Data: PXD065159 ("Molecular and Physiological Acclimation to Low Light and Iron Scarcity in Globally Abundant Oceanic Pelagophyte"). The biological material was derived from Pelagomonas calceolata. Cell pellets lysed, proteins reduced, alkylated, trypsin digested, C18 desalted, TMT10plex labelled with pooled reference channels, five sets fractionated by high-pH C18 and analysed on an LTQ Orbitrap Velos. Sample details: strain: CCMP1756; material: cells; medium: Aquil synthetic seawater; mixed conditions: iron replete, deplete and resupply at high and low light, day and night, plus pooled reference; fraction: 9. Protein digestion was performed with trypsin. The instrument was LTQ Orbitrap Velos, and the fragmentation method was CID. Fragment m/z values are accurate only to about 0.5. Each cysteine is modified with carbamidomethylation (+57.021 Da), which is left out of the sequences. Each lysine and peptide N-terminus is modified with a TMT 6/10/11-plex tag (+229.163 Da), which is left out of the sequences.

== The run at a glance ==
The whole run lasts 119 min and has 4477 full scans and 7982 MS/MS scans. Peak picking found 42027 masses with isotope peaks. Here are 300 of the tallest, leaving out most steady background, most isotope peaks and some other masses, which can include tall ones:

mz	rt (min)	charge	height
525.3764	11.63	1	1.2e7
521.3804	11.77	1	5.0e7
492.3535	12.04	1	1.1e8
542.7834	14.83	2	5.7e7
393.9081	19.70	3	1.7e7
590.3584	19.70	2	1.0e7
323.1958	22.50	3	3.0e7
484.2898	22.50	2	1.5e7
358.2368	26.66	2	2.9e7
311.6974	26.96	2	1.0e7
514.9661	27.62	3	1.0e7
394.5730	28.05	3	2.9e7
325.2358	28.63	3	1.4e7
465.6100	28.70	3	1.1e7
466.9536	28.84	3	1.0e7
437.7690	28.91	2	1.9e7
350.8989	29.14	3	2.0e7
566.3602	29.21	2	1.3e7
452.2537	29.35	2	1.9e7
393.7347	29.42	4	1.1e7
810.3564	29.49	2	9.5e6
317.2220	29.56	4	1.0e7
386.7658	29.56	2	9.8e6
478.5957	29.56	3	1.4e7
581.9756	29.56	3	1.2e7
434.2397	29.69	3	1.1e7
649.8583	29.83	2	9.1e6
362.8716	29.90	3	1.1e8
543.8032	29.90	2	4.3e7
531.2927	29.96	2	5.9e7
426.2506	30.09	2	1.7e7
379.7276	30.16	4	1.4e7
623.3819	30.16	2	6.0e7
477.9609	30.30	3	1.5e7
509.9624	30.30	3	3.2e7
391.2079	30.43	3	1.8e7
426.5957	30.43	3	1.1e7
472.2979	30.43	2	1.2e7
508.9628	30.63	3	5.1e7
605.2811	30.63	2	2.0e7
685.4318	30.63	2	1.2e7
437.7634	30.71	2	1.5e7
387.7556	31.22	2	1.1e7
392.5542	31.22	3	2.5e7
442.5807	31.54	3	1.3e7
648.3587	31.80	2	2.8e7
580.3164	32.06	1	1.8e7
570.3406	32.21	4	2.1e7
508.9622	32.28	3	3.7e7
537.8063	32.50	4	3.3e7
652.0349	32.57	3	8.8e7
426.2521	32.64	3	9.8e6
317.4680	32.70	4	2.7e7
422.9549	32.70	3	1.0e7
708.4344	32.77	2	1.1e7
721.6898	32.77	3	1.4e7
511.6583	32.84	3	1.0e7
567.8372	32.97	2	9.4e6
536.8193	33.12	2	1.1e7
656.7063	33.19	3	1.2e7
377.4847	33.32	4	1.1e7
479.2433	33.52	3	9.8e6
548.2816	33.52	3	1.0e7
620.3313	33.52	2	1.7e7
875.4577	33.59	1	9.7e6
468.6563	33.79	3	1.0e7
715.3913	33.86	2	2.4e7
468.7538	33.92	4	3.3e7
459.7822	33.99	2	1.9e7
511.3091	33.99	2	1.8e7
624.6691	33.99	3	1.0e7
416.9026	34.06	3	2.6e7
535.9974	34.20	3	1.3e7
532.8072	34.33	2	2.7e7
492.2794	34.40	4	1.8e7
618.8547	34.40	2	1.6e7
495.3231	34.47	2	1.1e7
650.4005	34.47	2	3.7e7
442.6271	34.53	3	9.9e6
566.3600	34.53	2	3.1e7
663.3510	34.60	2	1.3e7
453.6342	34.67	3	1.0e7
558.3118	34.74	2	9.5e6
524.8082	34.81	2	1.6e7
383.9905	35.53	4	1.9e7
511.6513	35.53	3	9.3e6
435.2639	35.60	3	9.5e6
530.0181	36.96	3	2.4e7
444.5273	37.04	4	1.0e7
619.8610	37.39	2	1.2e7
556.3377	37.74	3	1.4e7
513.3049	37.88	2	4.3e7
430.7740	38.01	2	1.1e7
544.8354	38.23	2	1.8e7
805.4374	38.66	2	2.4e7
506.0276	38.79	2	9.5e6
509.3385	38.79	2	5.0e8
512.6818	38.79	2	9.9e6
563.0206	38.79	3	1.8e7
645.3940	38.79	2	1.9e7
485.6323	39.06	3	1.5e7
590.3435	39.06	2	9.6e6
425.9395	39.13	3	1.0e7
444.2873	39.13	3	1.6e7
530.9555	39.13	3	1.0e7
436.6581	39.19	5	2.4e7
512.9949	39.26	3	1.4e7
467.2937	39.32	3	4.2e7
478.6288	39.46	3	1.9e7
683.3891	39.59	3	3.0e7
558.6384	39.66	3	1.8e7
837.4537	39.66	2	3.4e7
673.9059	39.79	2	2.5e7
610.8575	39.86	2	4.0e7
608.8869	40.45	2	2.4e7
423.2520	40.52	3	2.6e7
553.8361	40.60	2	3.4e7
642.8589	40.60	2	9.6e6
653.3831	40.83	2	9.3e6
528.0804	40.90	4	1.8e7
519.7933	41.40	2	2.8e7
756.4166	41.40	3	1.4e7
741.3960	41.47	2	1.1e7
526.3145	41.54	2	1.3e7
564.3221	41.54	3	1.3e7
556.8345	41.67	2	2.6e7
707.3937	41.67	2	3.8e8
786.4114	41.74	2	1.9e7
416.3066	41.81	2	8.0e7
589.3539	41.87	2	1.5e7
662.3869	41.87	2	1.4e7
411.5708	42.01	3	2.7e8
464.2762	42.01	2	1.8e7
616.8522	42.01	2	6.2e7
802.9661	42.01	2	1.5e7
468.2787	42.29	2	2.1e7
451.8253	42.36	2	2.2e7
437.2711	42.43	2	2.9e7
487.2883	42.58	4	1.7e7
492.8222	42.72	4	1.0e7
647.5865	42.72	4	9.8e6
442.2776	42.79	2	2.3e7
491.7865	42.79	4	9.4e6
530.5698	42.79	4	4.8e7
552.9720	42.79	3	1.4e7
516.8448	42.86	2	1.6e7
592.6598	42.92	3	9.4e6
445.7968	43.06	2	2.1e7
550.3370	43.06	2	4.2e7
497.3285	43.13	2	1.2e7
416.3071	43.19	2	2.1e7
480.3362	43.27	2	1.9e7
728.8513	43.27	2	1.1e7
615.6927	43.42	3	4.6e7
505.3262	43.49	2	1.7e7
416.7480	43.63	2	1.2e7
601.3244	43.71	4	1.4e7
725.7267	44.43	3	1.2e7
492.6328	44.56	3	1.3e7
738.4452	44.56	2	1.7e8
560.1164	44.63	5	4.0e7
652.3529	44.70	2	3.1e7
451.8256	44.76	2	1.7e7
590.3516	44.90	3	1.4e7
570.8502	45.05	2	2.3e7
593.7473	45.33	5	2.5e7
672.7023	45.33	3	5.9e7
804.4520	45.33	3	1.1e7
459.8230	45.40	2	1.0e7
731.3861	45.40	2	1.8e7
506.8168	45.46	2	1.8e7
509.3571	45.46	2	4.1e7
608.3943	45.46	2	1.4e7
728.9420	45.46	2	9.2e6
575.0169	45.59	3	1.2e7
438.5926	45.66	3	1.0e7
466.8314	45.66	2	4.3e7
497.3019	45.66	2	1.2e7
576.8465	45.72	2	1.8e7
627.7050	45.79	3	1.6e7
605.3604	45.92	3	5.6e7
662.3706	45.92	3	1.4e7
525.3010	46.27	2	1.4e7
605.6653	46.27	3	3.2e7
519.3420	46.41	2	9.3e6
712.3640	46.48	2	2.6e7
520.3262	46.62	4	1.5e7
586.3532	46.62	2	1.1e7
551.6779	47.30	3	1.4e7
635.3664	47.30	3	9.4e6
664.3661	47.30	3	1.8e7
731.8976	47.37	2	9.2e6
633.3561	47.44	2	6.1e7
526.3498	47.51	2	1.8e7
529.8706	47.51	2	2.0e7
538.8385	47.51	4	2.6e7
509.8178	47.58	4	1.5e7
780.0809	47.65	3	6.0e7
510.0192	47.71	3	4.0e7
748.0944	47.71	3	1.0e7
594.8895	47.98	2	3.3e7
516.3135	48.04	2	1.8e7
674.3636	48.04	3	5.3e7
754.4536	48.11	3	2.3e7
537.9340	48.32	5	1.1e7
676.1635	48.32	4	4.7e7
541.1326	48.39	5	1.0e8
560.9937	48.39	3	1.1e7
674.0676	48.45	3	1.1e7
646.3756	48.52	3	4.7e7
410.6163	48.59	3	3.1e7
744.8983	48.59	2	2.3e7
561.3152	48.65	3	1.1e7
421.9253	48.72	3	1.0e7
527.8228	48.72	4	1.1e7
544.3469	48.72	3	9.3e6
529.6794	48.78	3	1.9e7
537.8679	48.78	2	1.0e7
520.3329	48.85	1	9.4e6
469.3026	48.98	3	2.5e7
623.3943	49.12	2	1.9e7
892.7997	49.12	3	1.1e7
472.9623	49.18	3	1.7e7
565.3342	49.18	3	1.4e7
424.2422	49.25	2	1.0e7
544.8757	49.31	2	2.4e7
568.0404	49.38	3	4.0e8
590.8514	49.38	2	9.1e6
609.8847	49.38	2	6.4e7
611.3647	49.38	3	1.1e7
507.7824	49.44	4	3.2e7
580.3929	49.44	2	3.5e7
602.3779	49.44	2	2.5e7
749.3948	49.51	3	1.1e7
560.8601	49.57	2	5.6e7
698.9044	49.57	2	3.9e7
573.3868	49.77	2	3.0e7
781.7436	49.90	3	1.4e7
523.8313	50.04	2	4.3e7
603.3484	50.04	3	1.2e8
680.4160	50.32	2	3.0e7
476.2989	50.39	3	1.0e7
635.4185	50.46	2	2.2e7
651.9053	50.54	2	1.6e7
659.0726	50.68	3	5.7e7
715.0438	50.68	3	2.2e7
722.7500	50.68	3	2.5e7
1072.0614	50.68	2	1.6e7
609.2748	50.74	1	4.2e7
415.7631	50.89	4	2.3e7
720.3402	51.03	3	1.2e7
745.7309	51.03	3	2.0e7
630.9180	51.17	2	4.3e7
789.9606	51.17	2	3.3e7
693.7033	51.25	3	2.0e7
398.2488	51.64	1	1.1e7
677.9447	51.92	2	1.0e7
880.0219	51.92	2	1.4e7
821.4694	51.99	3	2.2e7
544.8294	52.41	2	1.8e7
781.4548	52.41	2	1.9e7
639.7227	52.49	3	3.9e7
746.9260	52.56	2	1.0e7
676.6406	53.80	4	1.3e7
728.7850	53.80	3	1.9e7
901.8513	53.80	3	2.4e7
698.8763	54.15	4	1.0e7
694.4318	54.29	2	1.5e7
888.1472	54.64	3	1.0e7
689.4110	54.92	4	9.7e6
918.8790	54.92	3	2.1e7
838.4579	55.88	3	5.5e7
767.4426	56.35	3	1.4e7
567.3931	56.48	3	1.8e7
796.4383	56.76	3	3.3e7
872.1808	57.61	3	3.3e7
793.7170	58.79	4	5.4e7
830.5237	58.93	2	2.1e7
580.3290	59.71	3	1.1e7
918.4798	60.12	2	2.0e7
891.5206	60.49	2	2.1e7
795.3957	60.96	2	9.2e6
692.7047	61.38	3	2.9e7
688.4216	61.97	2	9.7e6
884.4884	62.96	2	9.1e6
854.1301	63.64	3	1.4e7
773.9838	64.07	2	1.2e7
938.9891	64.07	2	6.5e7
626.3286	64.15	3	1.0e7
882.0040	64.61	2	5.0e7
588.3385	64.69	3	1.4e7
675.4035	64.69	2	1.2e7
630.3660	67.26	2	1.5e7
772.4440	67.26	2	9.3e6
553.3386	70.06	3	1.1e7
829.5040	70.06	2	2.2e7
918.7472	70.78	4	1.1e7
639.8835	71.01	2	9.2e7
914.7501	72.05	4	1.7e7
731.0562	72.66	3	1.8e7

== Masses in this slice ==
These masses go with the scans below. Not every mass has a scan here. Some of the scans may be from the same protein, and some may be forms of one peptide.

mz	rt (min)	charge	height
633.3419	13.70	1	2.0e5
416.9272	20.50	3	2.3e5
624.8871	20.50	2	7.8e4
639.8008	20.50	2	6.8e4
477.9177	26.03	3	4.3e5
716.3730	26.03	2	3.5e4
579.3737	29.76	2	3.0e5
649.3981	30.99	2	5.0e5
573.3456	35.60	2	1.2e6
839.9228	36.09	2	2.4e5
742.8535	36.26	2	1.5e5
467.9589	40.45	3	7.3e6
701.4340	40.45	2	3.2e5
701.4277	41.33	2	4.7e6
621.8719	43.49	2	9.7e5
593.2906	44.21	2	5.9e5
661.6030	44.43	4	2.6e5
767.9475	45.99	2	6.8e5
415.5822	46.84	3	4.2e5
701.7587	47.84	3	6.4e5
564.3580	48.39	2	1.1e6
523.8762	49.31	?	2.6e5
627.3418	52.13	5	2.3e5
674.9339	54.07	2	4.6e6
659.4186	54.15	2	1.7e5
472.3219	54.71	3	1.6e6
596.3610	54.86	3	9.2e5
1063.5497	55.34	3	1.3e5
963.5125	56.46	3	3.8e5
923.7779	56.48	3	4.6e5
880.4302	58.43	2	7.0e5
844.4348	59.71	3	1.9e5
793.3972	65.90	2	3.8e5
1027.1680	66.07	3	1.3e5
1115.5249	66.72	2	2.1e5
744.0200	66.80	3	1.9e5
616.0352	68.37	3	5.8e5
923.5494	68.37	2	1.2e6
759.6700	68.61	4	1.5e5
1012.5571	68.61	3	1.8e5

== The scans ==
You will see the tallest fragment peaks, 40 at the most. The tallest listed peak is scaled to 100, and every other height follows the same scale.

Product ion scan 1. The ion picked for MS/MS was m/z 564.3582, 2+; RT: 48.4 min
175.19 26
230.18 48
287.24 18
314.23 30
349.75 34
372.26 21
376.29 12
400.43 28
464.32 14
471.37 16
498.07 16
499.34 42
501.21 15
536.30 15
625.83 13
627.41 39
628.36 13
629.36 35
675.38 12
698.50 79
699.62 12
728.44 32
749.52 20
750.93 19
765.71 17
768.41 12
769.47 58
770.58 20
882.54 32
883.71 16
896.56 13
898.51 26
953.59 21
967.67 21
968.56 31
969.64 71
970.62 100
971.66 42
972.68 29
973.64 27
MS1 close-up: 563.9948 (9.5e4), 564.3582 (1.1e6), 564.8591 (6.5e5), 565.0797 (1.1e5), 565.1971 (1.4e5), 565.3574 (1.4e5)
Sequence: GLVQAALAR
Confidence: 99%
Source protein: Suppressor of forked domain-containing protein (PECAL_2P31230, A0A8J2SLJ5)
Explained peaks: 175.19 = y1 | 501.21 = y5 | 629.36 = y6 | 728.44 = y7 | 287.24 = b1 | 499.34 = b3 | 627.41 = b4 | 698.50 = b5 | 769.47 = b6 | 882.54 = b7 | 953.59 = b8 | 372.26 = a2 | 471.37 = a3 | 628.36 = b4 iso1 | 699.62 = b5 iso1 | 770.58 = b6 iso1 | 883.71 = b7 iso1

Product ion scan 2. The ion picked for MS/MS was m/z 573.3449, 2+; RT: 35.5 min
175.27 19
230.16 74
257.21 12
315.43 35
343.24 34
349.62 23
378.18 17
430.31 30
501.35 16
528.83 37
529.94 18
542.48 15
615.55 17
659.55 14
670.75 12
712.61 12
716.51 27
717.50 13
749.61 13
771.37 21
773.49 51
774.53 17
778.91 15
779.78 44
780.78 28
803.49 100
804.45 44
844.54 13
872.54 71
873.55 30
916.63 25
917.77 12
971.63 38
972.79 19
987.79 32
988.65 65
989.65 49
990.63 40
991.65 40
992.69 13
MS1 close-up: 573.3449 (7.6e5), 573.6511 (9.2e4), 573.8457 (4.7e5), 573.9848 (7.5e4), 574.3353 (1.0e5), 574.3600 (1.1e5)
Sequence: ISANTGVVR
Confidence: 99%
Source protein: Uncharacterized protein (PECAL_3P15060, A0A8J2WWR2)
Explained peaks: 175.27 = y1 | 803.49 = y8 | 343.24 = b1 | 501.35 = b3 | 615.55 = b4 | 773.49 = b6 | 872.54 = b7 | 971.63 = b8 | 315.43 = a1 | 844.54 = a7 | 257.21 = y2-17 or y5-18^2 | 430.31 = b2 or y4 | 716.51 = b5 or y7 | 774.53 = b6 iso1 | 804.45 = y8 iso1 | 873.55 = b7 iso1 | 972.79 = b8 iso1

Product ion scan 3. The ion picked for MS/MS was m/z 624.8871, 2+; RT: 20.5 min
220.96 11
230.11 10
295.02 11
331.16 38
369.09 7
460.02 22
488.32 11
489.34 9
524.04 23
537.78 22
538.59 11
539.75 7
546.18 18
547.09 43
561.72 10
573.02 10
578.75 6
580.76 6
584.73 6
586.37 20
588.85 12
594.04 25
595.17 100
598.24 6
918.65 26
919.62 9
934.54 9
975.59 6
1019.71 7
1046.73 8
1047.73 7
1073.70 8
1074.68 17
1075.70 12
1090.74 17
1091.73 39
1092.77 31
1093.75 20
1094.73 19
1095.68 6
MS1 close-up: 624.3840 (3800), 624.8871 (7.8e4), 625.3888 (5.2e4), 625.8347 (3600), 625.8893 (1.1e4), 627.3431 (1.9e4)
Sequence: TKTEGVR
Confidence: 99%
Source protein: Mitochondrial import inner membrane translocase subunit TIM50 (PECAL_1P28470, A0A8J2S7P1)
Explained peaks: 975.59 = b5 | 488.32 = b5^2 | 1074.68 = b6 | 331.16 = y3 or b1 | 918.65 = y6 or b4 | 1075.70 = b6 iso1

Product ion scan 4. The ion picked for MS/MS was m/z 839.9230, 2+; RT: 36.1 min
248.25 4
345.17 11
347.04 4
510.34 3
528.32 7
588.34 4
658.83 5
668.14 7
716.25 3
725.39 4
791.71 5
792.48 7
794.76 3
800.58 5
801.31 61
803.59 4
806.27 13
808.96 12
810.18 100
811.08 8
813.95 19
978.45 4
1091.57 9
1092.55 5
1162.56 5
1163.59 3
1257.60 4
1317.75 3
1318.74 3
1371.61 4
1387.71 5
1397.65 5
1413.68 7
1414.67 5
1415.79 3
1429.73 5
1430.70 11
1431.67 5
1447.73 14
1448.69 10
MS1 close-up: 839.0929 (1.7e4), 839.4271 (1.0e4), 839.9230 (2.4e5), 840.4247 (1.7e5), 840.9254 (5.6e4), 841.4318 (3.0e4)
Sequence: not identified

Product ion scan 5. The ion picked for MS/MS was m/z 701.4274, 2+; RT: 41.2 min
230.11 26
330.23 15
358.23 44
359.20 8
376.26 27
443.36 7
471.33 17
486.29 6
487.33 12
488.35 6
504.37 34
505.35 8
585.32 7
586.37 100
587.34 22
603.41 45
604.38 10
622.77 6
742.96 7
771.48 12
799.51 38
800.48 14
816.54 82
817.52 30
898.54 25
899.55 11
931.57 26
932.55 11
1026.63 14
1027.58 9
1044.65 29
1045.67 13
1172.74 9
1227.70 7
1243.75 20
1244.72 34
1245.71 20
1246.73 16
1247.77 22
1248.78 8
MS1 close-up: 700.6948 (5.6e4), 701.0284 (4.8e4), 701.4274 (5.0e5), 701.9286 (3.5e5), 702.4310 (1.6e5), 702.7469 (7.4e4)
Sequence: QIDNVVQK
Confidence: 99%
Source protein: Aminotransferase class I/classII large domain-containing protein (PCAL00307_LOCUS19401, A0A7S4ECR5)
Explained peaks: 376.26 = y1 | 504.37 = y2 | 603.41 = y3 | 816.54 = y5 | 931.57 = y6 | 1044.65 = y7 | 358.23 = b1 | 471.33 = b2 | 586.37 = b3 | 799.51 = b5 | 898.54 = b6 | 1026.63 = b7 | 486.29 = y2-18 | 487.33 = y2-17 | 585.32 = y3-18 | 330.23 = a1 | 443.36 = a2 | 771.48 = a5 | 505.35 = y2 iso1 | 587.34 = b3 iso1 | 604.38 = y3 iso1 | 800.48 = b5 iso1 | 817.52 = y5 iso1 | 899.55 = b6 iso1 | 932.55 = y6 iso1 | 1045.67 = y7 iso1

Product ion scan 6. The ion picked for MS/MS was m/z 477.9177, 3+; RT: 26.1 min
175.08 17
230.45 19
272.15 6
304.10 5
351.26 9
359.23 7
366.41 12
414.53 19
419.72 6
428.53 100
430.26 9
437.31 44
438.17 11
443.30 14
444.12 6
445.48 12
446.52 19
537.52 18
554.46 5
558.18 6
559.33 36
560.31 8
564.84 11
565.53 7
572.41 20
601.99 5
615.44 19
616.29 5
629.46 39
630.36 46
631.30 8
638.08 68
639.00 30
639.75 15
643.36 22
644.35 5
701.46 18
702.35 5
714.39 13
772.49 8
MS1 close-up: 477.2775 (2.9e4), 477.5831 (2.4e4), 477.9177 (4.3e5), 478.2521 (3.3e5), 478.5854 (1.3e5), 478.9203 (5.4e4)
Sequence: EAEAAAAERER
Confidence: 99%
Source protein: Pyrrolo-quinoline quinone repeat domain-containing protein (PCAL00307_LOCUS15635, A0A7S4A1B3)
Explained peaks: 175.08 = y1 | 304.10 = y2 | 366.41 = y6^2 | 437.31 = y8^2 | 537.52 = y10^2 | 359.23 = b1 | 430.26 = b2 | 559.33 = b3 | 630.36 = b4 | 701.46 = b5 | 351.26 = b5^2 | 772.49 = b6 | 564.84 = b9^2 | 629.46 = b10^2 | 443.30 = y3-17 | 643.36 = y5-17 | 714.39 = y6-17 | 560.31 = b3 iso1 | 631.30 = b4 iso1 | 644.35 = y5-17 iso1 | 702.35 = b5 iso1

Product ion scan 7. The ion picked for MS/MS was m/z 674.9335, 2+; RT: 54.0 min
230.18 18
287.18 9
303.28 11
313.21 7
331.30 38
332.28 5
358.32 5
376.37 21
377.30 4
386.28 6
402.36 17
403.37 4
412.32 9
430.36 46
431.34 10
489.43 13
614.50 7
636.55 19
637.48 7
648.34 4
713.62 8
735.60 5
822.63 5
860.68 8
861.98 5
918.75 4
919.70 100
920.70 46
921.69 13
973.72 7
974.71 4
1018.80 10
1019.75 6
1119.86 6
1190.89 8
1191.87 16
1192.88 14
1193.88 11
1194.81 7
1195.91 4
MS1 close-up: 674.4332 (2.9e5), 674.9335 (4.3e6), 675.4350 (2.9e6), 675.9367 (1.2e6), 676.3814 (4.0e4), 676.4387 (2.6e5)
Sequence: TVPSVFIK
Confidence: 99%
Source protein: Glutaredoxin domain-containing protein (PECAL_6P10350, A0A8J2T2I4)
Explained peaks: 376.37 = y1 | 489.43 = y2 | 636.55 = y3 | 735.60 = y4 | 822.63 = y5 | 919.70 = y6 | 1018.80 = y7 | 331.30 = b1 | 430.36 = b2 | 614.50 = b4 | 713.62 = b5 | 860.68 = b6 | 973.72 = b7 | 358.32 = y1-18 | 412.32 = b2-18 | 303.28 = a1 | 402.36 = a2 | 377.30 = y1 iso1 | 431.34 = b2 iso1 | 637.48 = y3 iso1 | 920.70 = y6 iso1 | 974.71 = b7 iso1 | 1019.75 = y7 iso1

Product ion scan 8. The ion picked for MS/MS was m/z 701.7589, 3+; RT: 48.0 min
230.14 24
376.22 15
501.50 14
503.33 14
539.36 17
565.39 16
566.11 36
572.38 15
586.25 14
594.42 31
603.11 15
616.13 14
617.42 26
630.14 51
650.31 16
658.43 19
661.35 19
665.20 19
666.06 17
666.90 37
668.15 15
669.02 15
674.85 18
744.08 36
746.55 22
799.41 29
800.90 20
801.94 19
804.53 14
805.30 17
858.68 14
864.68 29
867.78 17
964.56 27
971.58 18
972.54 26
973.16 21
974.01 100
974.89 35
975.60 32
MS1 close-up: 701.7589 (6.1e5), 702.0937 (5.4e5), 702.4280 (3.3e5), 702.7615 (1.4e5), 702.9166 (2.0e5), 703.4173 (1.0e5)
Sequence: ASIAEEKAVELQK
Confidence: 90%
Source protein: Uncharacterized protein (PCAL00307_LOCUS2912, A0A7S3ZLZ7)
Explained peaks: 376.22 = y1 | 617.42 = y3 | 746.55 = y4 | 858.68 = y11^2 | 501.50 = b3 | 572.38 = b4 | 594.42 = b7^2 | 630.14 = b8^2 | 744.08 = b10^2 | 800.90 = b11^2 | 864.68 = b12^2

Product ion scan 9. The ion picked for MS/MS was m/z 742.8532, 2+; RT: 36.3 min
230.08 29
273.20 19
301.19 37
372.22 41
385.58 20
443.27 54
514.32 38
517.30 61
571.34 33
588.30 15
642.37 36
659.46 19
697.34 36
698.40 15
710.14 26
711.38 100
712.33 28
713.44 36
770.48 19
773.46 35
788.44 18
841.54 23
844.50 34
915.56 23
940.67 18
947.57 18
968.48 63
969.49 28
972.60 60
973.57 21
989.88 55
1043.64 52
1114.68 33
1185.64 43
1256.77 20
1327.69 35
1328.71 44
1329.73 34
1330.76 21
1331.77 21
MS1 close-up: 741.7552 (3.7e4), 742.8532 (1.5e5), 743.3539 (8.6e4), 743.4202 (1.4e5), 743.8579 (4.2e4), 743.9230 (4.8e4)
Sequence: ATDAAECGFASR
Confidence: 90%
Source protein: Suppressor of forked domain-containing protein (PECAL_2P31230, A0A8J2SLJ5)
Explained peaks: 697.34 = y6 | 968.48 = y9 | 301.19 = b1 | 517.30 = b3 | 588.30 = b4 | 659.46 = b5 | 788.44 = b6 | 770.48 = b6-18 | 273.20 = a1 | 698.40 = y6 iso1 | 969.49 = y9 iso1

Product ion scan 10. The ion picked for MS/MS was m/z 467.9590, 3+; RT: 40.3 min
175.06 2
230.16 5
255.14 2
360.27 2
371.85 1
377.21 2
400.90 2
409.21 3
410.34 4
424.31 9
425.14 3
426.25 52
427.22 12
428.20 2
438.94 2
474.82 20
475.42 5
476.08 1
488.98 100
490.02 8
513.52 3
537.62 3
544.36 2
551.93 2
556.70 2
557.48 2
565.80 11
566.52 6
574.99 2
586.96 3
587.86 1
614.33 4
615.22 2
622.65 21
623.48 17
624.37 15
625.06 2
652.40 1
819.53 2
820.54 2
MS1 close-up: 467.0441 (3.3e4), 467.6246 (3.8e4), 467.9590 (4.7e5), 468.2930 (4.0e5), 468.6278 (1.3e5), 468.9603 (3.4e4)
Sequence: FLKEPGPR
Confidence: 99%
Source protein: Thioredoxin domain-containing protein (PECAL_6P15270, A0A8J2T230)
Explained peaks: 426.25 = y4 | 513.52 = y7^2 | 377.21 = b1 | 424.31 = b3^2 | 488.98 = b4^2 | 537.62 = b5^2 | 565.80 = b6^2 | 614.33 = b7^2 | 255.14 = y2-17 | 409.21 = y4-17 | 819.53 = a3 | 427.22 = y4 iso1

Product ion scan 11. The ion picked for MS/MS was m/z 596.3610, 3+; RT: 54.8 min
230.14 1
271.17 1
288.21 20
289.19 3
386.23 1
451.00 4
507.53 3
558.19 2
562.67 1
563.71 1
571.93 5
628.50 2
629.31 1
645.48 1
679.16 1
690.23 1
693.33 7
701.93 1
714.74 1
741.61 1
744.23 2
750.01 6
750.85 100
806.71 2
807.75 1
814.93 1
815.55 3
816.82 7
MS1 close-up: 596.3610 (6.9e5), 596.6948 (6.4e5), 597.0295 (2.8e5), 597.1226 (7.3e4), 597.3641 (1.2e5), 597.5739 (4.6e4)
Sequence: ALKELELEDLR
Confidence: 99%
Source protein: UVR domain-containing protein (PECAL_2P22540, A0A8J2WVN1)
Explained peaks: 288.21 = y2 | 451.00 = b4^2 | 507.53 = b5^2 | 571.93 = b6^2 | 628.50 = b7^2 | 693.33 = b8^2 | 750.85 = b9^2

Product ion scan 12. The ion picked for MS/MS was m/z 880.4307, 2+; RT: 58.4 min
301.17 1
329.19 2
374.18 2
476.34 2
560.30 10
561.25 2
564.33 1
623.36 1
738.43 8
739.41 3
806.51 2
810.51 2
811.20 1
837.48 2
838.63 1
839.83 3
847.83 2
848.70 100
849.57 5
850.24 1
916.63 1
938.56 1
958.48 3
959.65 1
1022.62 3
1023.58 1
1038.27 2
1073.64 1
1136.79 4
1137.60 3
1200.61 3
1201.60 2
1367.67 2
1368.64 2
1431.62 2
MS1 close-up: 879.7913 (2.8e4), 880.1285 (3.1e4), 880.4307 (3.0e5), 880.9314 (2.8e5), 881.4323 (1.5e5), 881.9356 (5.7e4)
Sequence: VFFDVTM(+15.99)DGEAAGR
Confidence: 99%
Source protein: peptidylprolyl isomerase (PECAL_2P01440, A0A8J2WYS6)
Explained peaks: 560.30 = y6 | 1022.62 = y10 | 476.34 = b2 | 623.36 = b3 | 738.43 = b4 | 837.48 = b5 | 938.56 = b6 | 1200.61 = b8 | 561.25 = y6 iso1 | 739.41 = b4 iso1 | 838.63 = b5 iso1 | 1023.58 = y10 iso1 | 1201.60 = b8 iso1

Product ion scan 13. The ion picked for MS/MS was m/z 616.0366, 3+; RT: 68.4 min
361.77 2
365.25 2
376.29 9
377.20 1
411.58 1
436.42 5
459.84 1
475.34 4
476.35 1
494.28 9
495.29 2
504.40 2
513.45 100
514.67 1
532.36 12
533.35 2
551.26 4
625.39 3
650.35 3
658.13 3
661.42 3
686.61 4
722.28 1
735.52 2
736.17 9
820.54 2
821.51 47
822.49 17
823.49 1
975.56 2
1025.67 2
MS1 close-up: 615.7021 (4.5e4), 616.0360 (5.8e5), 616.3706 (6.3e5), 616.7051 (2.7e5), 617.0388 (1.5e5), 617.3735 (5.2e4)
Sequence: FTFPVPGPLEGVK
Confidence: 99%
Source protein: ABC transporter domain-containing protein (PECAL_6P13960, A0A8J2X444)
Explained peaks: 376.29 = y1 | 475.34 = y2 | 532.36 = y3 | 661.42 = y4 | 436.42 = y6^2 | 1025.67 = y8 | 513.45 = y8^2 | 625.39 = b3 | 361.77 = b4^2 | 821.51 = b5 | 975.56 = b7 | 658.13 = b10^2 | 686.61 = b11^2 | 736.17 = b12^2 | 504.40 = y8-18^2 | 476.35 = y2 iso1 | 533.35 = y3 iso1 | 822.49 = b5 iso1

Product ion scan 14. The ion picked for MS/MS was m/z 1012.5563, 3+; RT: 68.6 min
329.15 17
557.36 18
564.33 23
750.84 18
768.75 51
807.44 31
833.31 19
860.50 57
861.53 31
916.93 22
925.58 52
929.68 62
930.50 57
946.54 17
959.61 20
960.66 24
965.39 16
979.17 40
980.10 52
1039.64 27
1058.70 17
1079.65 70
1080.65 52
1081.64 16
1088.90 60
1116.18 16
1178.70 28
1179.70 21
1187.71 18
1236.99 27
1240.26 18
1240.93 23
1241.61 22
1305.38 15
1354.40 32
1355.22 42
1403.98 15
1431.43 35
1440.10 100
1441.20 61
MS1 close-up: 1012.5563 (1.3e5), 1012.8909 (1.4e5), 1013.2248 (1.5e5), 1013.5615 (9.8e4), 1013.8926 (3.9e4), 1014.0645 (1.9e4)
Sequence: VVEGMDVVEAIEKVGSQGGETSK
Confidence: 99%
Source protein: peptidylprolyl isomerase (PECAL_2P01440, A0A8J2WYS6)
Explained peaks: 564.33 = y3 | 807.44 = y6 | 1079.65 = y9 | 1178.70 = y10 | 768.75 = y11^2 | 833.31 = y12^2 | 1088.90 = y17^2 | 1240.26 = y20^2 | 1354.40 = y22^2 | 329.15 = b1 | 557.36 = b3 | 860.50 = b6 | 959.61 = b7 | 1058.70 = b8 | 1187.71 = b9 | 750.84 = b12^2 | 929.68 = b13^2 | 979.17 = b14^2 | 1236.99 = b20^2 | 861.53 = b6 iso1 | 1080.65 = y9 iso1 | 1179.70 = y10 iso1

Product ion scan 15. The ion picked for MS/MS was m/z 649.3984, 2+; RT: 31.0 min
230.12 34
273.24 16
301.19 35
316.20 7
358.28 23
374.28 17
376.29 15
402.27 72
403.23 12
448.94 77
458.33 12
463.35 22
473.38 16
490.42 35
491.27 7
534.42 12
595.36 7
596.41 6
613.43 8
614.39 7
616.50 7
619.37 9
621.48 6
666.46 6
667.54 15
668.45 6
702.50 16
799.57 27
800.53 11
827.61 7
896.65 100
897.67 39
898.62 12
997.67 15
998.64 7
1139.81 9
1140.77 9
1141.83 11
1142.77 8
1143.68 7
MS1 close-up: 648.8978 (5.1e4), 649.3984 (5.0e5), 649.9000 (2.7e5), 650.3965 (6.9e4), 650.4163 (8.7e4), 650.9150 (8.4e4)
Sequence: ATPPAPASK
Confidence: 99%
Source protein: Small ribosomal subunit protein mS33 (PCAL00307_LOCUS20731, A0A7S4EDG7)
Explained peaks: 376.29 = y1 | 463.35 = y2 | 534.42 = y3 | 316.20 = y4^2 | 702.50 = y5 | 799.57 = y6 | 896.65 = y7 | 448.94 = y7^2 | 997.67 = y8 | 301.19 = b1 | 402.27 = b2 | 596.41 = b4 | 667.54 = b5 | 358.28 = y1-18 | 613.43 = y4-18 | 490.42 = y8-18^2 | 273.24 = a1 | 374.28 = a2 | 403.23 = b2 iso1 | 668.45 = b5 iso1 | 800.53 = y6 iso1 | 897.67 = y7 iso1 | 998.64 = y8 iso1

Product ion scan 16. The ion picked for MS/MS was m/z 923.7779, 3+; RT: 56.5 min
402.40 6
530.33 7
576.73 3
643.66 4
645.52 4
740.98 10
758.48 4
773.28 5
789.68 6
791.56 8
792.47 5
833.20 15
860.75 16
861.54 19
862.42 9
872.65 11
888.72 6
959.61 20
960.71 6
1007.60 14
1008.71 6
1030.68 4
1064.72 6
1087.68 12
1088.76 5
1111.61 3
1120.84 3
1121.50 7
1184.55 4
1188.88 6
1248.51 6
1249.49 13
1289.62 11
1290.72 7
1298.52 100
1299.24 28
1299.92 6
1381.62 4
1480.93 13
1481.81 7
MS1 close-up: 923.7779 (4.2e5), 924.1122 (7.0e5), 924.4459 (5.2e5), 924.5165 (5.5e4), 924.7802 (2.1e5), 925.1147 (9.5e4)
Sequence: VAEEMAFGSDDVTTGASNDLQQVR
Confidence: 99%
Source protein: AAA+ ATPase domain-containing protein (PECAL_6P02960, A0A8J2SW97)
Explained peaks: 402.40 = y3 | 530.33 = y4 | 643.66 = y5 | 758.48 = y6 | 872.65 = y7 | 959.61 = y8 | 1030.68 = y9 | 1087.68 = y10 | 1188.88 = y11 | 1289.62 = y12 | 645.52 = y12^2 | 1121.50 = y21^2 | 789.68 = b5 | 860.75 = b6 | 1007.60 = b7 | 1064.72 = b8 | 1381.62 = b11 | 1480.93 = b12 | 740.98 = b12^2 | 791.56 = b13^2 | 1120.84 = b20^2 | 1184.55 = b21^2 | 1298.52 = b23^2 | 833.20 = b14-18^2 | 861.54 = b15-18^2 | 1111.61 = b20-18^2 | 960.71 = y8 iso1 | 1008.71 = b7 iso1 | 1088.76 = y10 iso1 | 1290.72 = y12 iso1 | 1481.81 = b12 iso1

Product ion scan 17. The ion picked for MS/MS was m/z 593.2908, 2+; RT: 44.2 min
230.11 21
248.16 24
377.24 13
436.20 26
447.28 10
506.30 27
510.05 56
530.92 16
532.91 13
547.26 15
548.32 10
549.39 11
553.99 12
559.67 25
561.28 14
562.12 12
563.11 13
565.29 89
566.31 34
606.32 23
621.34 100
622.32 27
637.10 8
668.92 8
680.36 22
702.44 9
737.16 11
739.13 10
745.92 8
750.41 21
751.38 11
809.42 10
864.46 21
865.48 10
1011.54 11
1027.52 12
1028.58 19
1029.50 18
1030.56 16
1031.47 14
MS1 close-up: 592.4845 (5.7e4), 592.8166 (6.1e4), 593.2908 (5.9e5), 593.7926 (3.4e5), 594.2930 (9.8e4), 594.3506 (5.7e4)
Sequence: FEDENFR
Confidence: 99%
Source protein: peptidylprolyl isomerase (PECAL_2P01440, A0A8J2WYS6)
Explained peaks: 436.20 = y3 | 565.29 = y4 | 680.36 = y5 | 809.42 = y6 | 377.24 = b1 | 506.30 = b2 | 621.34 = b3 | 750.41 = b4 | 864.46 = b5 | 1011.54 = b6 | 547.26 = y4-18 | 566.31 = y4 iso1 | 622.32 = b3 iso1 | 751.38 = b4 iso1 | 865.48 = b5 iso1

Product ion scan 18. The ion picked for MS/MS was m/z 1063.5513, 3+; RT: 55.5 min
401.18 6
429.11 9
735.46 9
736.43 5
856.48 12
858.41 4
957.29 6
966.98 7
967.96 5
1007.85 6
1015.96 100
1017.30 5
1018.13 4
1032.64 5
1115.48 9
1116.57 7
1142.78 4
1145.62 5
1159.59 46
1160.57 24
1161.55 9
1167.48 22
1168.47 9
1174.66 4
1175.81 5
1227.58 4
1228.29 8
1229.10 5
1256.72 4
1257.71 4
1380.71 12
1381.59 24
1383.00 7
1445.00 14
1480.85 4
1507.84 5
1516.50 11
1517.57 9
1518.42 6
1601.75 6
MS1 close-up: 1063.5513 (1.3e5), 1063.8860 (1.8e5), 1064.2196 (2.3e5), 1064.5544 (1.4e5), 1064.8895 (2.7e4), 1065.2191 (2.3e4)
Sequence: AGAPQSDTFAAAITGGLRDPTPEGSTTTIR
Confidence: 90%
Source protein: Sulfotransferase domain-containing protein (PCAL00307_LOCUS12716, A0A7S4E931)
Explained peaks: 735.46 = y7 | 1159.59 = y11 | 1007.85 = y20^2 | 1167.48 = y23^2 | 1380.71 = y27^2 | 1445.00 = y29^2 | 429.11 = b3 | 856.48 = b7 | 957.29 = b8 | 1175.81 = b10 | 1015.96 = b19^2 | 1227.58 = b23^2 | 1507.84 = b29^2 | 1257.71 = y12-17 | 401.18 = a3 | 736.43 = y7 iso1 | 1160.57 = y11 iso1

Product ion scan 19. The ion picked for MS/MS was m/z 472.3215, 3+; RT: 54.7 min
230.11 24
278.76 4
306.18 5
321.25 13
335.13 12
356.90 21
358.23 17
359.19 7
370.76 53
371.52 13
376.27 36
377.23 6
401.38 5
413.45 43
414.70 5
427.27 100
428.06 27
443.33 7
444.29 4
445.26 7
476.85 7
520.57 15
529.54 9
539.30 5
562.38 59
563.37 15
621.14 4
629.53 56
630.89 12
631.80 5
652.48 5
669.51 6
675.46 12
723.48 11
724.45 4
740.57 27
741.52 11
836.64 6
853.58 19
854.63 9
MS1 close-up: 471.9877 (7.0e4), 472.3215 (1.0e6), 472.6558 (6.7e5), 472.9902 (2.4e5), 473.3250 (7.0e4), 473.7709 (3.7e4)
Sequence: RGLLALVSK
Confidence: 99%
Source protein: 30S ribosomal protein S15 (PCAL00307_LOCUS18225, A0A7S4A3Z3)
Explained peaks: 376.27 = y1 | 562.38 = y3 | 675.46 = y4 | 443.33 = b2 | 278.76 = b3^2 | 669.51 = b4 | 335.13 = b4^2 | 740.57 = b5 | 370.76 = b5^2 | 853.58 = b6 | 427.27 = b6^2 | 476.85 = b7^2 | 520.57 = b8^2 | 445.26 = y2-18 | 539.30 = b3-17 | 652.48 = b4-17 | 723.48 = b5-17 | 836.64 = b6-17 | 358.23 = a1 or y1-18 | 377.23 = y1 iso1 | 563.37 = y3 iso1 | 724.45 = b5-17 iso1 | 741.52 = b5 iso1 | 854.63 = b6 iso1

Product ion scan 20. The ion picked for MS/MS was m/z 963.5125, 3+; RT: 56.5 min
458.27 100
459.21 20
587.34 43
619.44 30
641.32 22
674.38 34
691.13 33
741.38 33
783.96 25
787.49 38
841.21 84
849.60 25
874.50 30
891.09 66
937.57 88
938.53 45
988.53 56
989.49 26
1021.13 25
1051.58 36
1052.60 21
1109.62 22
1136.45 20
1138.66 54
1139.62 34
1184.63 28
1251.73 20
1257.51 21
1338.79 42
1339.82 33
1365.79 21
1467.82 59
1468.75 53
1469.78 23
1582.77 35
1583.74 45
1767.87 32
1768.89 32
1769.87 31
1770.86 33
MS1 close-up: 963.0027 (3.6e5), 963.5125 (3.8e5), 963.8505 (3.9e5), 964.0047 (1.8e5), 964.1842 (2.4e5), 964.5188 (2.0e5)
Sequence: FAFEKEAVGENVEMTEGSVK
Confidence: 90%
Source protein: Uncharacterized protein (PECAL_1P21490, A0A8J2SDQ4)
Explained peaks: 619.44 = y4 | 849.60 = y6 | 1109.62 = y8 | 641.32 = b7^2 | 691.13 = b8^2 | 783.96 = b10^2 | 841.21 = b11^2 | 1257.51 = b19^2

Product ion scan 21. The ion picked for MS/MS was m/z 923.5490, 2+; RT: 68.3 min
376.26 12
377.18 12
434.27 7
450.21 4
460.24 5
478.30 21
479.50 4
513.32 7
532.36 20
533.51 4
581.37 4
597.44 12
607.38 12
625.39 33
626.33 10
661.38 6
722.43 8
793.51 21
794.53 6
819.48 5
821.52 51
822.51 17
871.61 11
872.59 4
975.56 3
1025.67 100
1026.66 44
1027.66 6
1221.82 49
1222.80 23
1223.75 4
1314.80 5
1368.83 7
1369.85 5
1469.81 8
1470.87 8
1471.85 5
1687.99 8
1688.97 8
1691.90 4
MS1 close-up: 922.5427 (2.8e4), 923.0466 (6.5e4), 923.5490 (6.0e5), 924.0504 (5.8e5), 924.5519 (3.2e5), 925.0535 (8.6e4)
Same neutral mass as scan 13, in a different charge state and at about the same time. Recurring here: that scan's b3, b5, b7, y1, y3, y4, y8 and y8^2.
Sequence: FTFPVPGPLEGVK
Confidence: 99%
Source protein: ABC transporter domain-containing protein (PECAL_6P13960, A0A8J2X444)
Explained peaks: 376.26 = y1 | 532.36 = y3 | 661.38 = y4 | 871.61 = y6 | 1025.67 = y8 | 513.32 = y8^2 | 1221.82 = y10 | 1368.83 = y11 | 1469.81 = y12 | 478.30 = b2 | 625.39 = b3 | 722.43 = b4 | 821.52 = b5 | 975.56 = b7 | 1314.80 = b10 | 1470.87 = b12 | 460.24 = b2-18 | 607.38 = b3-18 | 450.21 = a2 | 597.44 = a3 | 793.51 = a5 | 479.50 = b2 iso1 | 533.51 = y3 iso1 | 626.33 = b3 iso1 | 822.51 = b5 iso1 | 872.59 = y6 iso1 | 1026.66 = y8 iso1 | 1222.80 = y10 iso1 | 1369.85 = y11 iso1 | 1471.85 = b12 iso1

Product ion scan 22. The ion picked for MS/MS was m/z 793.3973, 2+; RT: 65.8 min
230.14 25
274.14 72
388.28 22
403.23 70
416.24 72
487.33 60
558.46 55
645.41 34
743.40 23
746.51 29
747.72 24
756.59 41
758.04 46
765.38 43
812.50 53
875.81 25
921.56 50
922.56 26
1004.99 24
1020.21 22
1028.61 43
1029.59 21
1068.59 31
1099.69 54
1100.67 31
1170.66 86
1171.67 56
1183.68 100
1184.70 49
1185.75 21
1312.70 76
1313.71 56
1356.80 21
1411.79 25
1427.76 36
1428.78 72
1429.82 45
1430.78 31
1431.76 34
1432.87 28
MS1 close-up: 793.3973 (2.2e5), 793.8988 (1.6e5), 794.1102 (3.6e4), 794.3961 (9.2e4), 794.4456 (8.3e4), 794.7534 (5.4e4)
Sequence: WAASEFFDEVR
Confidence: 99%
Source protein: AAA+ ATPase domain-containing protein (PECAL_6P02960, A0A8J2SW97)
Explained peaks: 274.14 = y2 | 403.23 = y3 | 812.50 = y6 | 1028.61 = y8 | 1099.69 = y9 | 1170.66 = y10 | 416.24 = b1 | 487.33 = b2 | 558.46 = b3 | 645.41 = b4 | 921.56 = b6 | 1068.59 = b7 | 1183.68 = b8 | 1312.70 = b9 | 1411.79 = b10 | 388.28 = a1 | 746.51 = a5 | 922.56 = b6 iso1 | 1029.59 = y8 iso1 | 1100.67 = y9 iso1 | 1171.67 = y10 iso1 | 1184.70 = b8 iso1 | 1313.71 = b9 iso1

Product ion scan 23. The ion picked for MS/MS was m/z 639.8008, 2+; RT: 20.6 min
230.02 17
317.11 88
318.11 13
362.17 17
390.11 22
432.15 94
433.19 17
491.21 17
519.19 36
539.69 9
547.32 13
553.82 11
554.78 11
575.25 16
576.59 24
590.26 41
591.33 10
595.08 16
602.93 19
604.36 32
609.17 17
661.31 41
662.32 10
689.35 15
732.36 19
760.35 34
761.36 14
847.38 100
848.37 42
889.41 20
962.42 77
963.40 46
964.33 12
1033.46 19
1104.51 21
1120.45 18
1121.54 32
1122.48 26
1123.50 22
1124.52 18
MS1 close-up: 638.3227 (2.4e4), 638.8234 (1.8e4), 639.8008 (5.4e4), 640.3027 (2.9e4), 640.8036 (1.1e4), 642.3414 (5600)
Sequence: CEAAADDAAR
Confidence: 99%
Source protein: Uncharacterized protein (PCAL00307_LOCUS16419, A0A7S4EAQ9)
Explained peaks: 317.11 = y3 | 432.15 = y4 | 547.32 = y5 | 689.35 = y7 | 760.35 = y8 | 889.41 = y9 | 390.11 = b1 | 519.19 = b2 | 590.26 = b3 | 661.31 = b4 | 732.36 = b5 | 847.38 = b6 | 962.42 = b7 | 1033.46 = b8 | 1104.51 = b9 | 362.17 = a1 | 491.21 = a2 | 433.19 = y4 iso1 | 591.33 = b3 iso1 | 662.32 = b4 iso1 | 761.36 = y8 iso1 | 848.37 = b6 iso1 | 963.40 = b7 iso1

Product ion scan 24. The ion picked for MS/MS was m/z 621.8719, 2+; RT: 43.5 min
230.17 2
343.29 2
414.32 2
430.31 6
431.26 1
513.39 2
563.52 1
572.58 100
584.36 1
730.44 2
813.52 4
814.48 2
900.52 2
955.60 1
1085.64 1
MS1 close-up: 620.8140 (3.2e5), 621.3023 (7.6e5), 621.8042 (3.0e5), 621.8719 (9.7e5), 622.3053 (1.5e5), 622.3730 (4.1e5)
Sequence: LAVAGGDAAIR
Confidence: 90%
Source protein: Anaphase-promoting complex subunit 4 WD40 domain-containing protein (PCAL00307_LOCUS18731, A0A7S4A4J1)
Explained peaks: 430.31 = y4 | 343.29 = b1 | 414.32 = b2 | 513.39 = b3 | 813.52 = b7 | 955.60 = b9 | 431.26 = y4 iso1 | 814.48 = b7 iso1

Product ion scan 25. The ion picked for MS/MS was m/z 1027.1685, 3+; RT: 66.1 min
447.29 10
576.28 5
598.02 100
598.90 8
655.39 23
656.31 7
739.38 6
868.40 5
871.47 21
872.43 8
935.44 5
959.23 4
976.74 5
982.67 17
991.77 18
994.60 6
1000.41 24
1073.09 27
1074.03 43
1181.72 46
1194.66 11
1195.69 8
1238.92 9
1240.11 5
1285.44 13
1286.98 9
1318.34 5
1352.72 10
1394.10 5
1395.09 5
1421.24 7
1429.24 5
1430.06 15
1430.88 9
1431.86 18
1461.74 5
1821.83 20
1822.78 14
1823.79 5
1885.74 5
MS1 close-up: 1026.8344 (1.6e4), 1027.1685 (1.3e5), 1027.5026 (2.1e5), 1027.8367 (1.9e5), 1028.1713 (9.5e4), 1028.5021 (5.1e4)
Sequence: M(+15.99)NIDTDTQWSFWDGIREYEAK
Confidence: 90%
Source protein: fructose-bisphosphate aldolase (PECAL_4P05500, A0A8J2X0B5)
Explained peaks: 447.29 = y2 | 739.38 = y4 | 868.40 = y5 | 1194.66 = y8 | 598.02 = y8^2 | 655.39 = y9^2 | 1073.09 = y15^2 | 1238.92 = y18^2 | 935.44 = b6 | 1885.74 = b13 | 1195.69 = y8 iso1

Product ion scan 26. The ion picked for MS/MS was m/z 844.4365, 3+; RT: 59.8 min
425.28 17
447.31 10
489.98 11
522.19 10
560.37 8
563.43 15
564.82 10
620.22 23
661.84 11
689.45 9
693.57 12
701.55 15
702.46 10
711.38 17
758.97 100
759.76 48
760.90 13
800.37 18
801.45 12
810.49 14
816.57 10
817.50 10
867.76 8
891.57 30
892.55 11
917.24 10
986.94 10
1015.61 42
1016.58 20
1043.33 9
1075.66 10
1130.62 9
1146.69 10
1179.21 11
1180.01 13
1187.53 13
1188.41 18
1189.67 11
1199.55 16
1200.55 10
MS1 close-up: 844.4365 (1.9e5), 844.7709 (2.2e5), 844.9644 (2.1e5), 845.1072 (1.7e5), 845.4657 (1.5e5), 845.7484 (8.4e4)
Sequence: EYYDEQAAWAALPFKDR
Confidence: 99%
Source protein: Thioredoxin domain-containing protein (PECAL_6P15270, A0A8J2T230)
Explained peaks: 891.57 = y5 | 1075.66 = y7 | 1146.69 = y8 | 522.19 = b2 | 800.37 = b4 | 1199.55 = b8 | 1179.21 = b16^2 | 693.57 = b9^2 or y10-18^2 | 801.45 = b4 iso1 | 892.55 = y5 iso1 | 1200.55 = b8 iso1

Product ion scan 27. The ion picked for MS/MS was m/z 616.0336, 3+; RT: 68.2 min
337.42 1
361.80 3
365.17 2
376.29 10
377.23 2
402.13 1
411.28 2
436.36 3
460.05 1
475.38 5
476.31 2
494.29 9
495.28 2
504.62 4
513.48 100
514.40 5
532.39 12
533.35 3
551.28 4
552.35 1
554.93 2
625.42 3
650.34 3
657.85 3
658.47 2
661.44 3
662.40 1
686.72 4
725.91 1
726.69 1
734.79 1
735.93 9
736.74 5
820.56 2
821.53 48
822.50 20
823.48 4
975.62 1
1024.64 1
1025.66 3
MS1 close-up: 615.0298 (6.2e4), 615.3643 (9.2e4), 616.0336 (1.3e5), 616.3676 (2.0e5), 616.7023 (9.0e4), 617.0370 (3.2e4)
Same neutral mass as scan 21, in a different charge state and at about the same time. Shared peaks include scan 21's b3, b5, b7, y1, y3, y4, y8 and y8^2.
Sequence: FTFPVPGPLEGVK
Confidence: 99%
Source protein: ABC transporter domain-containing protein (PECAL_6P13960, A0A8J2X444)
Explained peaks: 376.29 = y1 | 475.38 = y2 | 532.39 = y3 | 661.44 = y4 | 436.36 = y6^2 | 1025.66 = y8 | 513.48 = y8^2 | 625.42 = b3 | 821.53 = b5 | 975.62 = b7 | 657.85 = b10^2 | 476.31 = y2 iso1 | 533.35 = y3 iso1 | 662.40 = y4 iso1 | 822.50 = b5 iso1

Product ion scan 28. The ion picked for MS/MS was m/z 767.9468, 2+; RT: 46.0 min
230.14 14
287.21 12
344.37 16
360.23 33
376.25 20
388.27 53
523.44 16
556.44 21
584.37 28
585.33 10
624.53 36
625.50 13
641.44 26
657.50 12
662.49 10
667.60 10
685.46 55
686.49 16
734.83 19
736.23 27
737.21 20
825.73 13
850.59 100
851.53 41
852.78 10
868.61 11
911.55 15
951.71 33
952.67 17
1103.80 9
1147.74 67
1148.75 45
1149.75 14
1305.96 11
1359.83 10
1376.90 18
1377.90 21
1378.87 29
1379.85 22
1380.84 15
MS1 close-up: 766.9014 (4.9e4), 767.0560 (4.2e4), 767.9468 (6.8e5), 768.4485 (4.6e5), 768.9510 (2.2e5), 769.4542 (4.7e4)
Sequence: GTPVTPETFK
Confidence: 99%
Source protein: ZC3H15/TMA46 family C-terminal domain-containing protein (PCAL00307_LOCUS11814, A0A7S3ZWL4)
Explained peaks: 376.25 = y1 | 523.44 = y2 | 624.53 = y3 | 850.59 = y5 | 951.71 = y6 | 1147.74 = y8 | 287.21 = b1 | 388.27 = b2 | 584.37 = b4 | 685.46 = b5 | 911.55 = b7 | 360.23 = a2 | 556.44 = a4 | 657.50 = a5 | 585.33 = b4 iso1 | 625.50 = y3 iso1 | 686.49 = b5 iso1 | 851.53 = y5 iso1 | 952.67 = y6 iso1 | 1148.75 = y8 iso1

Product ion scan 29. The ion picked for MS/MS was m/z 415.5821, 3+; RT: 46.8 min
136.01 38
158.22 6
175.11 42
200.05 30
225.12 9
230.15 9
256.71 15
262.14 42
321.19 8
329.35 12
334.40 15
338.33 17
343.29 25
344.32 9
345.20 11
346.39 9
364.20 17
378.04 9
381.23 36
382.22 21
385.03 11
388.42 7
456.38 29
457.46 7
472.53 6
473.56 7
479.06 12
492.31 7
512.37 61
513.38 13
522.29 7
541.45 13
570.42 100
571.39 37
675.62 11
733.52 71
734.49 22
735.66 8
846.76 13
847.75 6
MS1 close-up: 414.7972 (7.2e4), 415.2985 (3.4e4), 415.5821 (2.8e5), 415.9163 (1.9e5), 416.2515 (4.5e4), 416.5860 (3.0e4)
Sequence: LINYLHSR
Confidence: 99%
Source protein: 30S ribosomal protein S15 (PCAL00307_LOCUS18225, A0A7S4A3Z3)
Explained peaks: 175.11 = y1 | 262.14 = y2 | 200.05 = y3^2 | 512.37 = y4 | 256.71 = y4^2 | 338.33 = y5^2 | 343.29 = b1 | 456.38 = b2 | 570.42 = b3 | 733.52 = b4 | 492.31 = b6^2 | 158.22 = y1-17 | 381.23 = y3-18 | 329.35 = y5-18^2 | 136.01 = Y immonium | 457.46 = b2 iso1 | 513.38 = y4 iso1 | 571.39 = b3 iso1 | 734.49 = b4 iso1

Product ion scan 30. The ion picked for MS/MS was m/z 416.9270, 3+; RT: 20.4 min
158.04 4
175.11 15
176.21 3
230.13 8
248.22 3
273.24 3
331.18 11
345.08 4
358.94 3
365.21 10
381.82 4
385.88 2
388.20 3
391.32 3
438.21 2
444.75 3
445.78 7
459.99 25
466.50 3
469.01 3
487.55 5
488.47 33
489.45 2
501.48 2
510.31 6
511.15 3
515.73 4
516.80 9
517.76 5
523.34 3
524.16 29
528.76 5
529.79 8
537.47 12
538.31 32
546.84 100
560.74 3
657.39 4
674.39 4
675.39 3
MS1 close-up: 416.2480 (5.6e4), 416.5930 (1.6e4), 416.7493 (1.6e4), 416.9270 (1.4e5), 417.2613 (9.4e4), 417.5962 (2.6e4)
Sequence: TKTEGVR
Confidence: 95%
Source protein: Mitochondrial import inner membrane translocase subunit TIM50 (PECAL_1P28470, A0A8J2S7P1)
Explained peaks: 175.11 = y1 | 488.47 = b5^2 | 538.31 = b6^2 | 331.18 = y3 or b1 | 459.99 = y6^2 or b4^2

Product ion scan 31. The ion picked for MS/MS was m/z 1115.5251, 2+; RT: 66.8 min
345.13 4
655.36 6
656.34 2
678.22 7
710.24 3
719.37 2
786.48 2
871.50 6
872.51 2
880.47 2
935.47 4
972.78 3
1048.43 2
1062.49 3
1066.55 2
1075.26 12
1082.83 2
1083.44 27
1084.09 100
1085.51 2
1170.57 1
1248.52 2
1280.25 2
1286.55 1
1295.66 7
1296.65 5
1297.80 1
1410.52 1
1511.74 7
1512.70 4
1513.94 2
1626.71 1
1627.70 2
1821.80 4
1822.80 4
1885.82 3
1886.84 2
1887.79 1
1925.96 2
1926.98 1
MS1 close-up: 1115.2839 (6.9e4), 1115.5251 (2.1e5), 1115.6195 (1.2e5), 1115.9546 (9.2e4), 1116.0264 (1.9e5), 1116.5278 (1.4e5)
Relative to scan 25, the neutral mass is about 849.45 Da lighter. Shared peaks include that scan's b6 and b13. Shifted by that mass: scan 25's y8 to 345.13 (y3 here).
Sequence: M(+15.99)NIDTDTQWSFWDGIR
Confidence: 90%
Source protein: fructose-bisphosphate aldolase (PECAL_4P05500, A0A8J2X0B5)
Explained peaks: 345.13 = y3 | 880.47 = y7 | 1295.66 = y10 | 1511.74 = y12 | 719.37 = b4 | 935.47 = b6 | 1885.82 = b13 | 1048.43 = y8-18 | 1296.65 = y10 iso1 | 1512.70 = y12 iso1 | 1886.84 = b13 iso1

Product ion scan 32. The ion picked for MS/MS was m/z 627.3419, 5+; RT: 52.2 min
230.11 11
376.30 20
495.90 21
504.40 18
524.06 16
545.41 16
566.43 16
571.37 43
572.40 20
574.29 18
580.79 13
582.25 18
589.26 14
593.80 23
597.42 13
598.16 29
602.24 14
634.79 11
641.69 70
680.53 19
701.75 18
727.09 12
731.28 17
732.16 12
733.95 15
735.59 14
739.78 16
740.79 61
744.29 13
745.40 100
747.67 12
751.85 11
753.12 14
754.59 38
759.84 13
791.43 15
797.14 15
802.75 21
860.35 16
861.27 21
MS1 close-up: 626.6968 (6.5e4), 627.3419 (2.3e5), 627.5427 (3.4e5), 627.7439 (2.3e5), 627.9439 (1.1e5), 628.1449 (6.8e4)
Sequence: unassigned

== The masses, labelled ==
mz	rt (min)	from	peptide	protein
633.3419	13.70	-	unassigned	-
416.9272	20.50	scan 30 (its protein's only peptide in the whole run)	TKTEGVR	Mitochondrial import inner membrane translocase subunit TIM50 (A0A8J2S7P1) (rests on one peptide)
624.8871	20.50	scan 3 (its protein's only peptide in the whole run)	TKTEGVR	Mitochondrial import inner membrane translocase subunit TIM50 (A0A8J2S7P1) (rests on one peptide)
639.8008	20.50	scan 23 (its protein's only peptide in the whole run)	CEAAADDAAR	Uncharacterized protein (A0A7S4EAQ9) (rests on one peptide)
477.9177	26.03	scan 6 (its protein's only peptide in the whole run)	EAEAAAAERER	Pyrrolo-quinoline quinone repeat domain-containing protein (A0A7S4A1B3) (rests on one peptide)
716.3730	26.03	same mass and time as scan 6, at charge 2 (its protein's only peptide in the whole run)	EAEAAAAERER	Pyrrolo-quinoline quinone repeat domain-containing protein (A0A7S4A1B3) (rests on one peptide)
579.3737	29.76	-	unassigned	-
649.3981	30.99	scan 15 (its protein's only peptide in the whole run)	ATPPAPASK	Small ribosomal subunit protein mS33 (A0A7S4EDG7) (rests on one peptide)
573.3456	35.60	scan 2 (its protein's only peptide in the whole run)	ISANTGVVR	Uncharacterized protein (A0A8J2WWR2) (rests on one peptide)
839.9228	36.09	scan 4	unassigned	-
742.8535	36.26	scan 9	ATDAAECGFASR	Suppressor of forked domain-containing protein (A0A8J2SLJ5)
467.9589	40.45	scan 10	FLKEPGPR	Thioredoxin domain-containing protein (A0A8J2T230)
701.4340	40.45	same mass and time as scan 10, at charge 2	FLKEPGPR	Thioredoxin domain-containing protein (A0A8J2T230)
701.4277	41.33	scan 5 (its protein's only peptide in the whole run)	QIDNVVQK	Aminotransferase class I/classII large domain-containing protein (A0A7S4ECR5) (rests on one peptide)
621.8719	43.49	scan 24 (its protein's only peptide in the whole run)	LAVAGGDAAIR	Anaphase-promoting complex subunit 4 WD40 domain-containing protein (A0A7S4A4J1) (rests on one peptide)
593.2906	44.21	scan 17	FEDENFR	peptidylprolyl isomerase (A0A8J2WYS6)
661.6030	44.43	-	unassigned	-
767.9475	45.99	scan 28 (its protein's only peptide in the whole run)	GTPVTPETFK	ZC3H15/TMA46 family C-terminal domain-containing protein (A0A7S3ZWL4) (rests on one peptide)
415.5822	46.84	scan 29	LINYLHSR	30S ribosomal protein S15 (A0A7S4A3Z3)
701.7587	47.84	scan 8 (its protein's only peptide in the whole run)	ASIAEEKAVELQK	Uncharacterized protein (A0A7S3ZLZ7) (rests on one peptide)
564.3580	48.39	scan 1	GLVQAALAR	Suppressor of forked domain-containing protein (A0A8J2SLJ5)
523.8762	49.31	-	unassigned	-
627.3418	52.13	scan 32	unassigned	-
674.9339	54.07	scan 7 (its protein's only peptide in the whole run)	TVPSVFIK	Glutaredoxin domain-containing protein (A0A8J2T2I4) (rests on one peptide)
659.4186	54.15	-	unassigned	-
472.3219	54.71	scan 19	RGLLALVSK	30S ribosomal protein S15 (A0A7S4A3Z3)
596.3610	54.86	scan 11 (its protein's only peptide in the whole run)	ALKELELEDLR	UVR domain-containing protein (A0A8J2WVN1) (rests on one peptide)
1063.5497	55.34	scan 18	AGAPQSDTFAAAITGGLRDPTPEGSTTTIR	Sulfotransferase domain-containing protein (A0A7S4E931)
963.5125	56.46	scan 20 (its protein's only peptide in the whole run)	FAFEKEAVGENVEMTEGSVK	Uncharacterized protein (A0A8J2SDQ4) (rests on one peptide)
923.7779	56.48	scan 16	VAEEMAFGSDDVTTGASNDLQQVR	AAA+ ATPase domain-containing protein (A0A8J2SW97)
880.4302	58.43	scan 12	VFFDVTM(+15.99)DGEAAGR	peptidylprolyl isomerase (A0A8J2WYS6)
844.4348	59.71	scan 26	EYYDEQAAWAALPFKDR	Thioredoxin domain-containing protein (A0A8J2T230)
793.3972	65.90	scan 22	WAASEFFDEVR	AAA+ ATPase domain-containing protein (A0A8J2SW97)
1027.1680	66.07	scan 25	M(+15.99)NIDTDTQWSFWDGIREYEAK	fructose-bisphosphate aldolase (A0A8J2X0B5)
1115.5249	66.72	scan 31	M(+15.99)NIDTDTQWSFWDGIR	fructose-bisphosphate aldolase (A0A8J2X0B5)
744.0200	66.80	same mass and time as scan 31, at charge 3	M(+15.99)NIDTDTQWSFWDGIR	fructose-bisphosphate aldolase (A0A8J2X0B5)
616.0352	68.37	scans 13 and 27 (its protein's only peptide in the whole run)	FTFPVPGPLEGVK	ABC transporter domain-containing protein (A0A8J2X444) (rests on one peptide)
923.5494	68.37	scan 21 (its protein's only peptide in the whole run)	FTFPVPGPLEGVK	ABC transporter domain-containing protein (A0A8J2X444) (rests on one peptide)
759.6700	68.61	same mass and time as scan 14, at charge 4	VVEGMDVVEAIEKVGSQGGETSK	peptidylprolyl isomerase (A0A8J2WYS6)
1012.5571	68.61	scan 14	VVEGMDVVEAIEKVGSQGGETSK	peptidylprolyl isomerase (A0A8J2WYS6)

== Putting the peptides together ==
- Scans 1 and 9: 2 peptides of Suppressor of forked domain-containing protein (PECAL_2P31230, A0A8J2SLJ5). These scans cover residues 180-191 and 398-406 of its 514 residues.
- Scans 10 and 26: 2 peptides of Thioredoxin domain-containing protein (PECAL_6P15270, A0A8J2T230). These scans cover residues 82-98 and 402-409 of its 415 residues.
- Scans 12, 14 and 17: 3 peptides of peptidylprolyl isomerase (PECAL_2P01440, A0A8J2WYS6). These scans cover residues 939-952, 1016-1022 and 1065-1087 of its 1113 residues.
- Scans 16 and 22: 2 peptides of AAA+ ATPase domain-containing protein (PECAL_6P02960, A0A8J2SW97). These scans cover residues 24-34 and 483-506 of its 1048 residues.
- Scans 19 and 29: 2 peptides of 30S ribosomal protein S15 (PCAL00307_LOCUS18225, A0A7S4A3Z3). These scans cover residues 205-213 and 217-224 of its 266 residues.
- Scans 25 and 31: 2 peptides of fructose-bisphosphate aldolase (PECAL_4P05500, A0A8J2X0B5). These scans cover residues 356-376 of its 429 residues.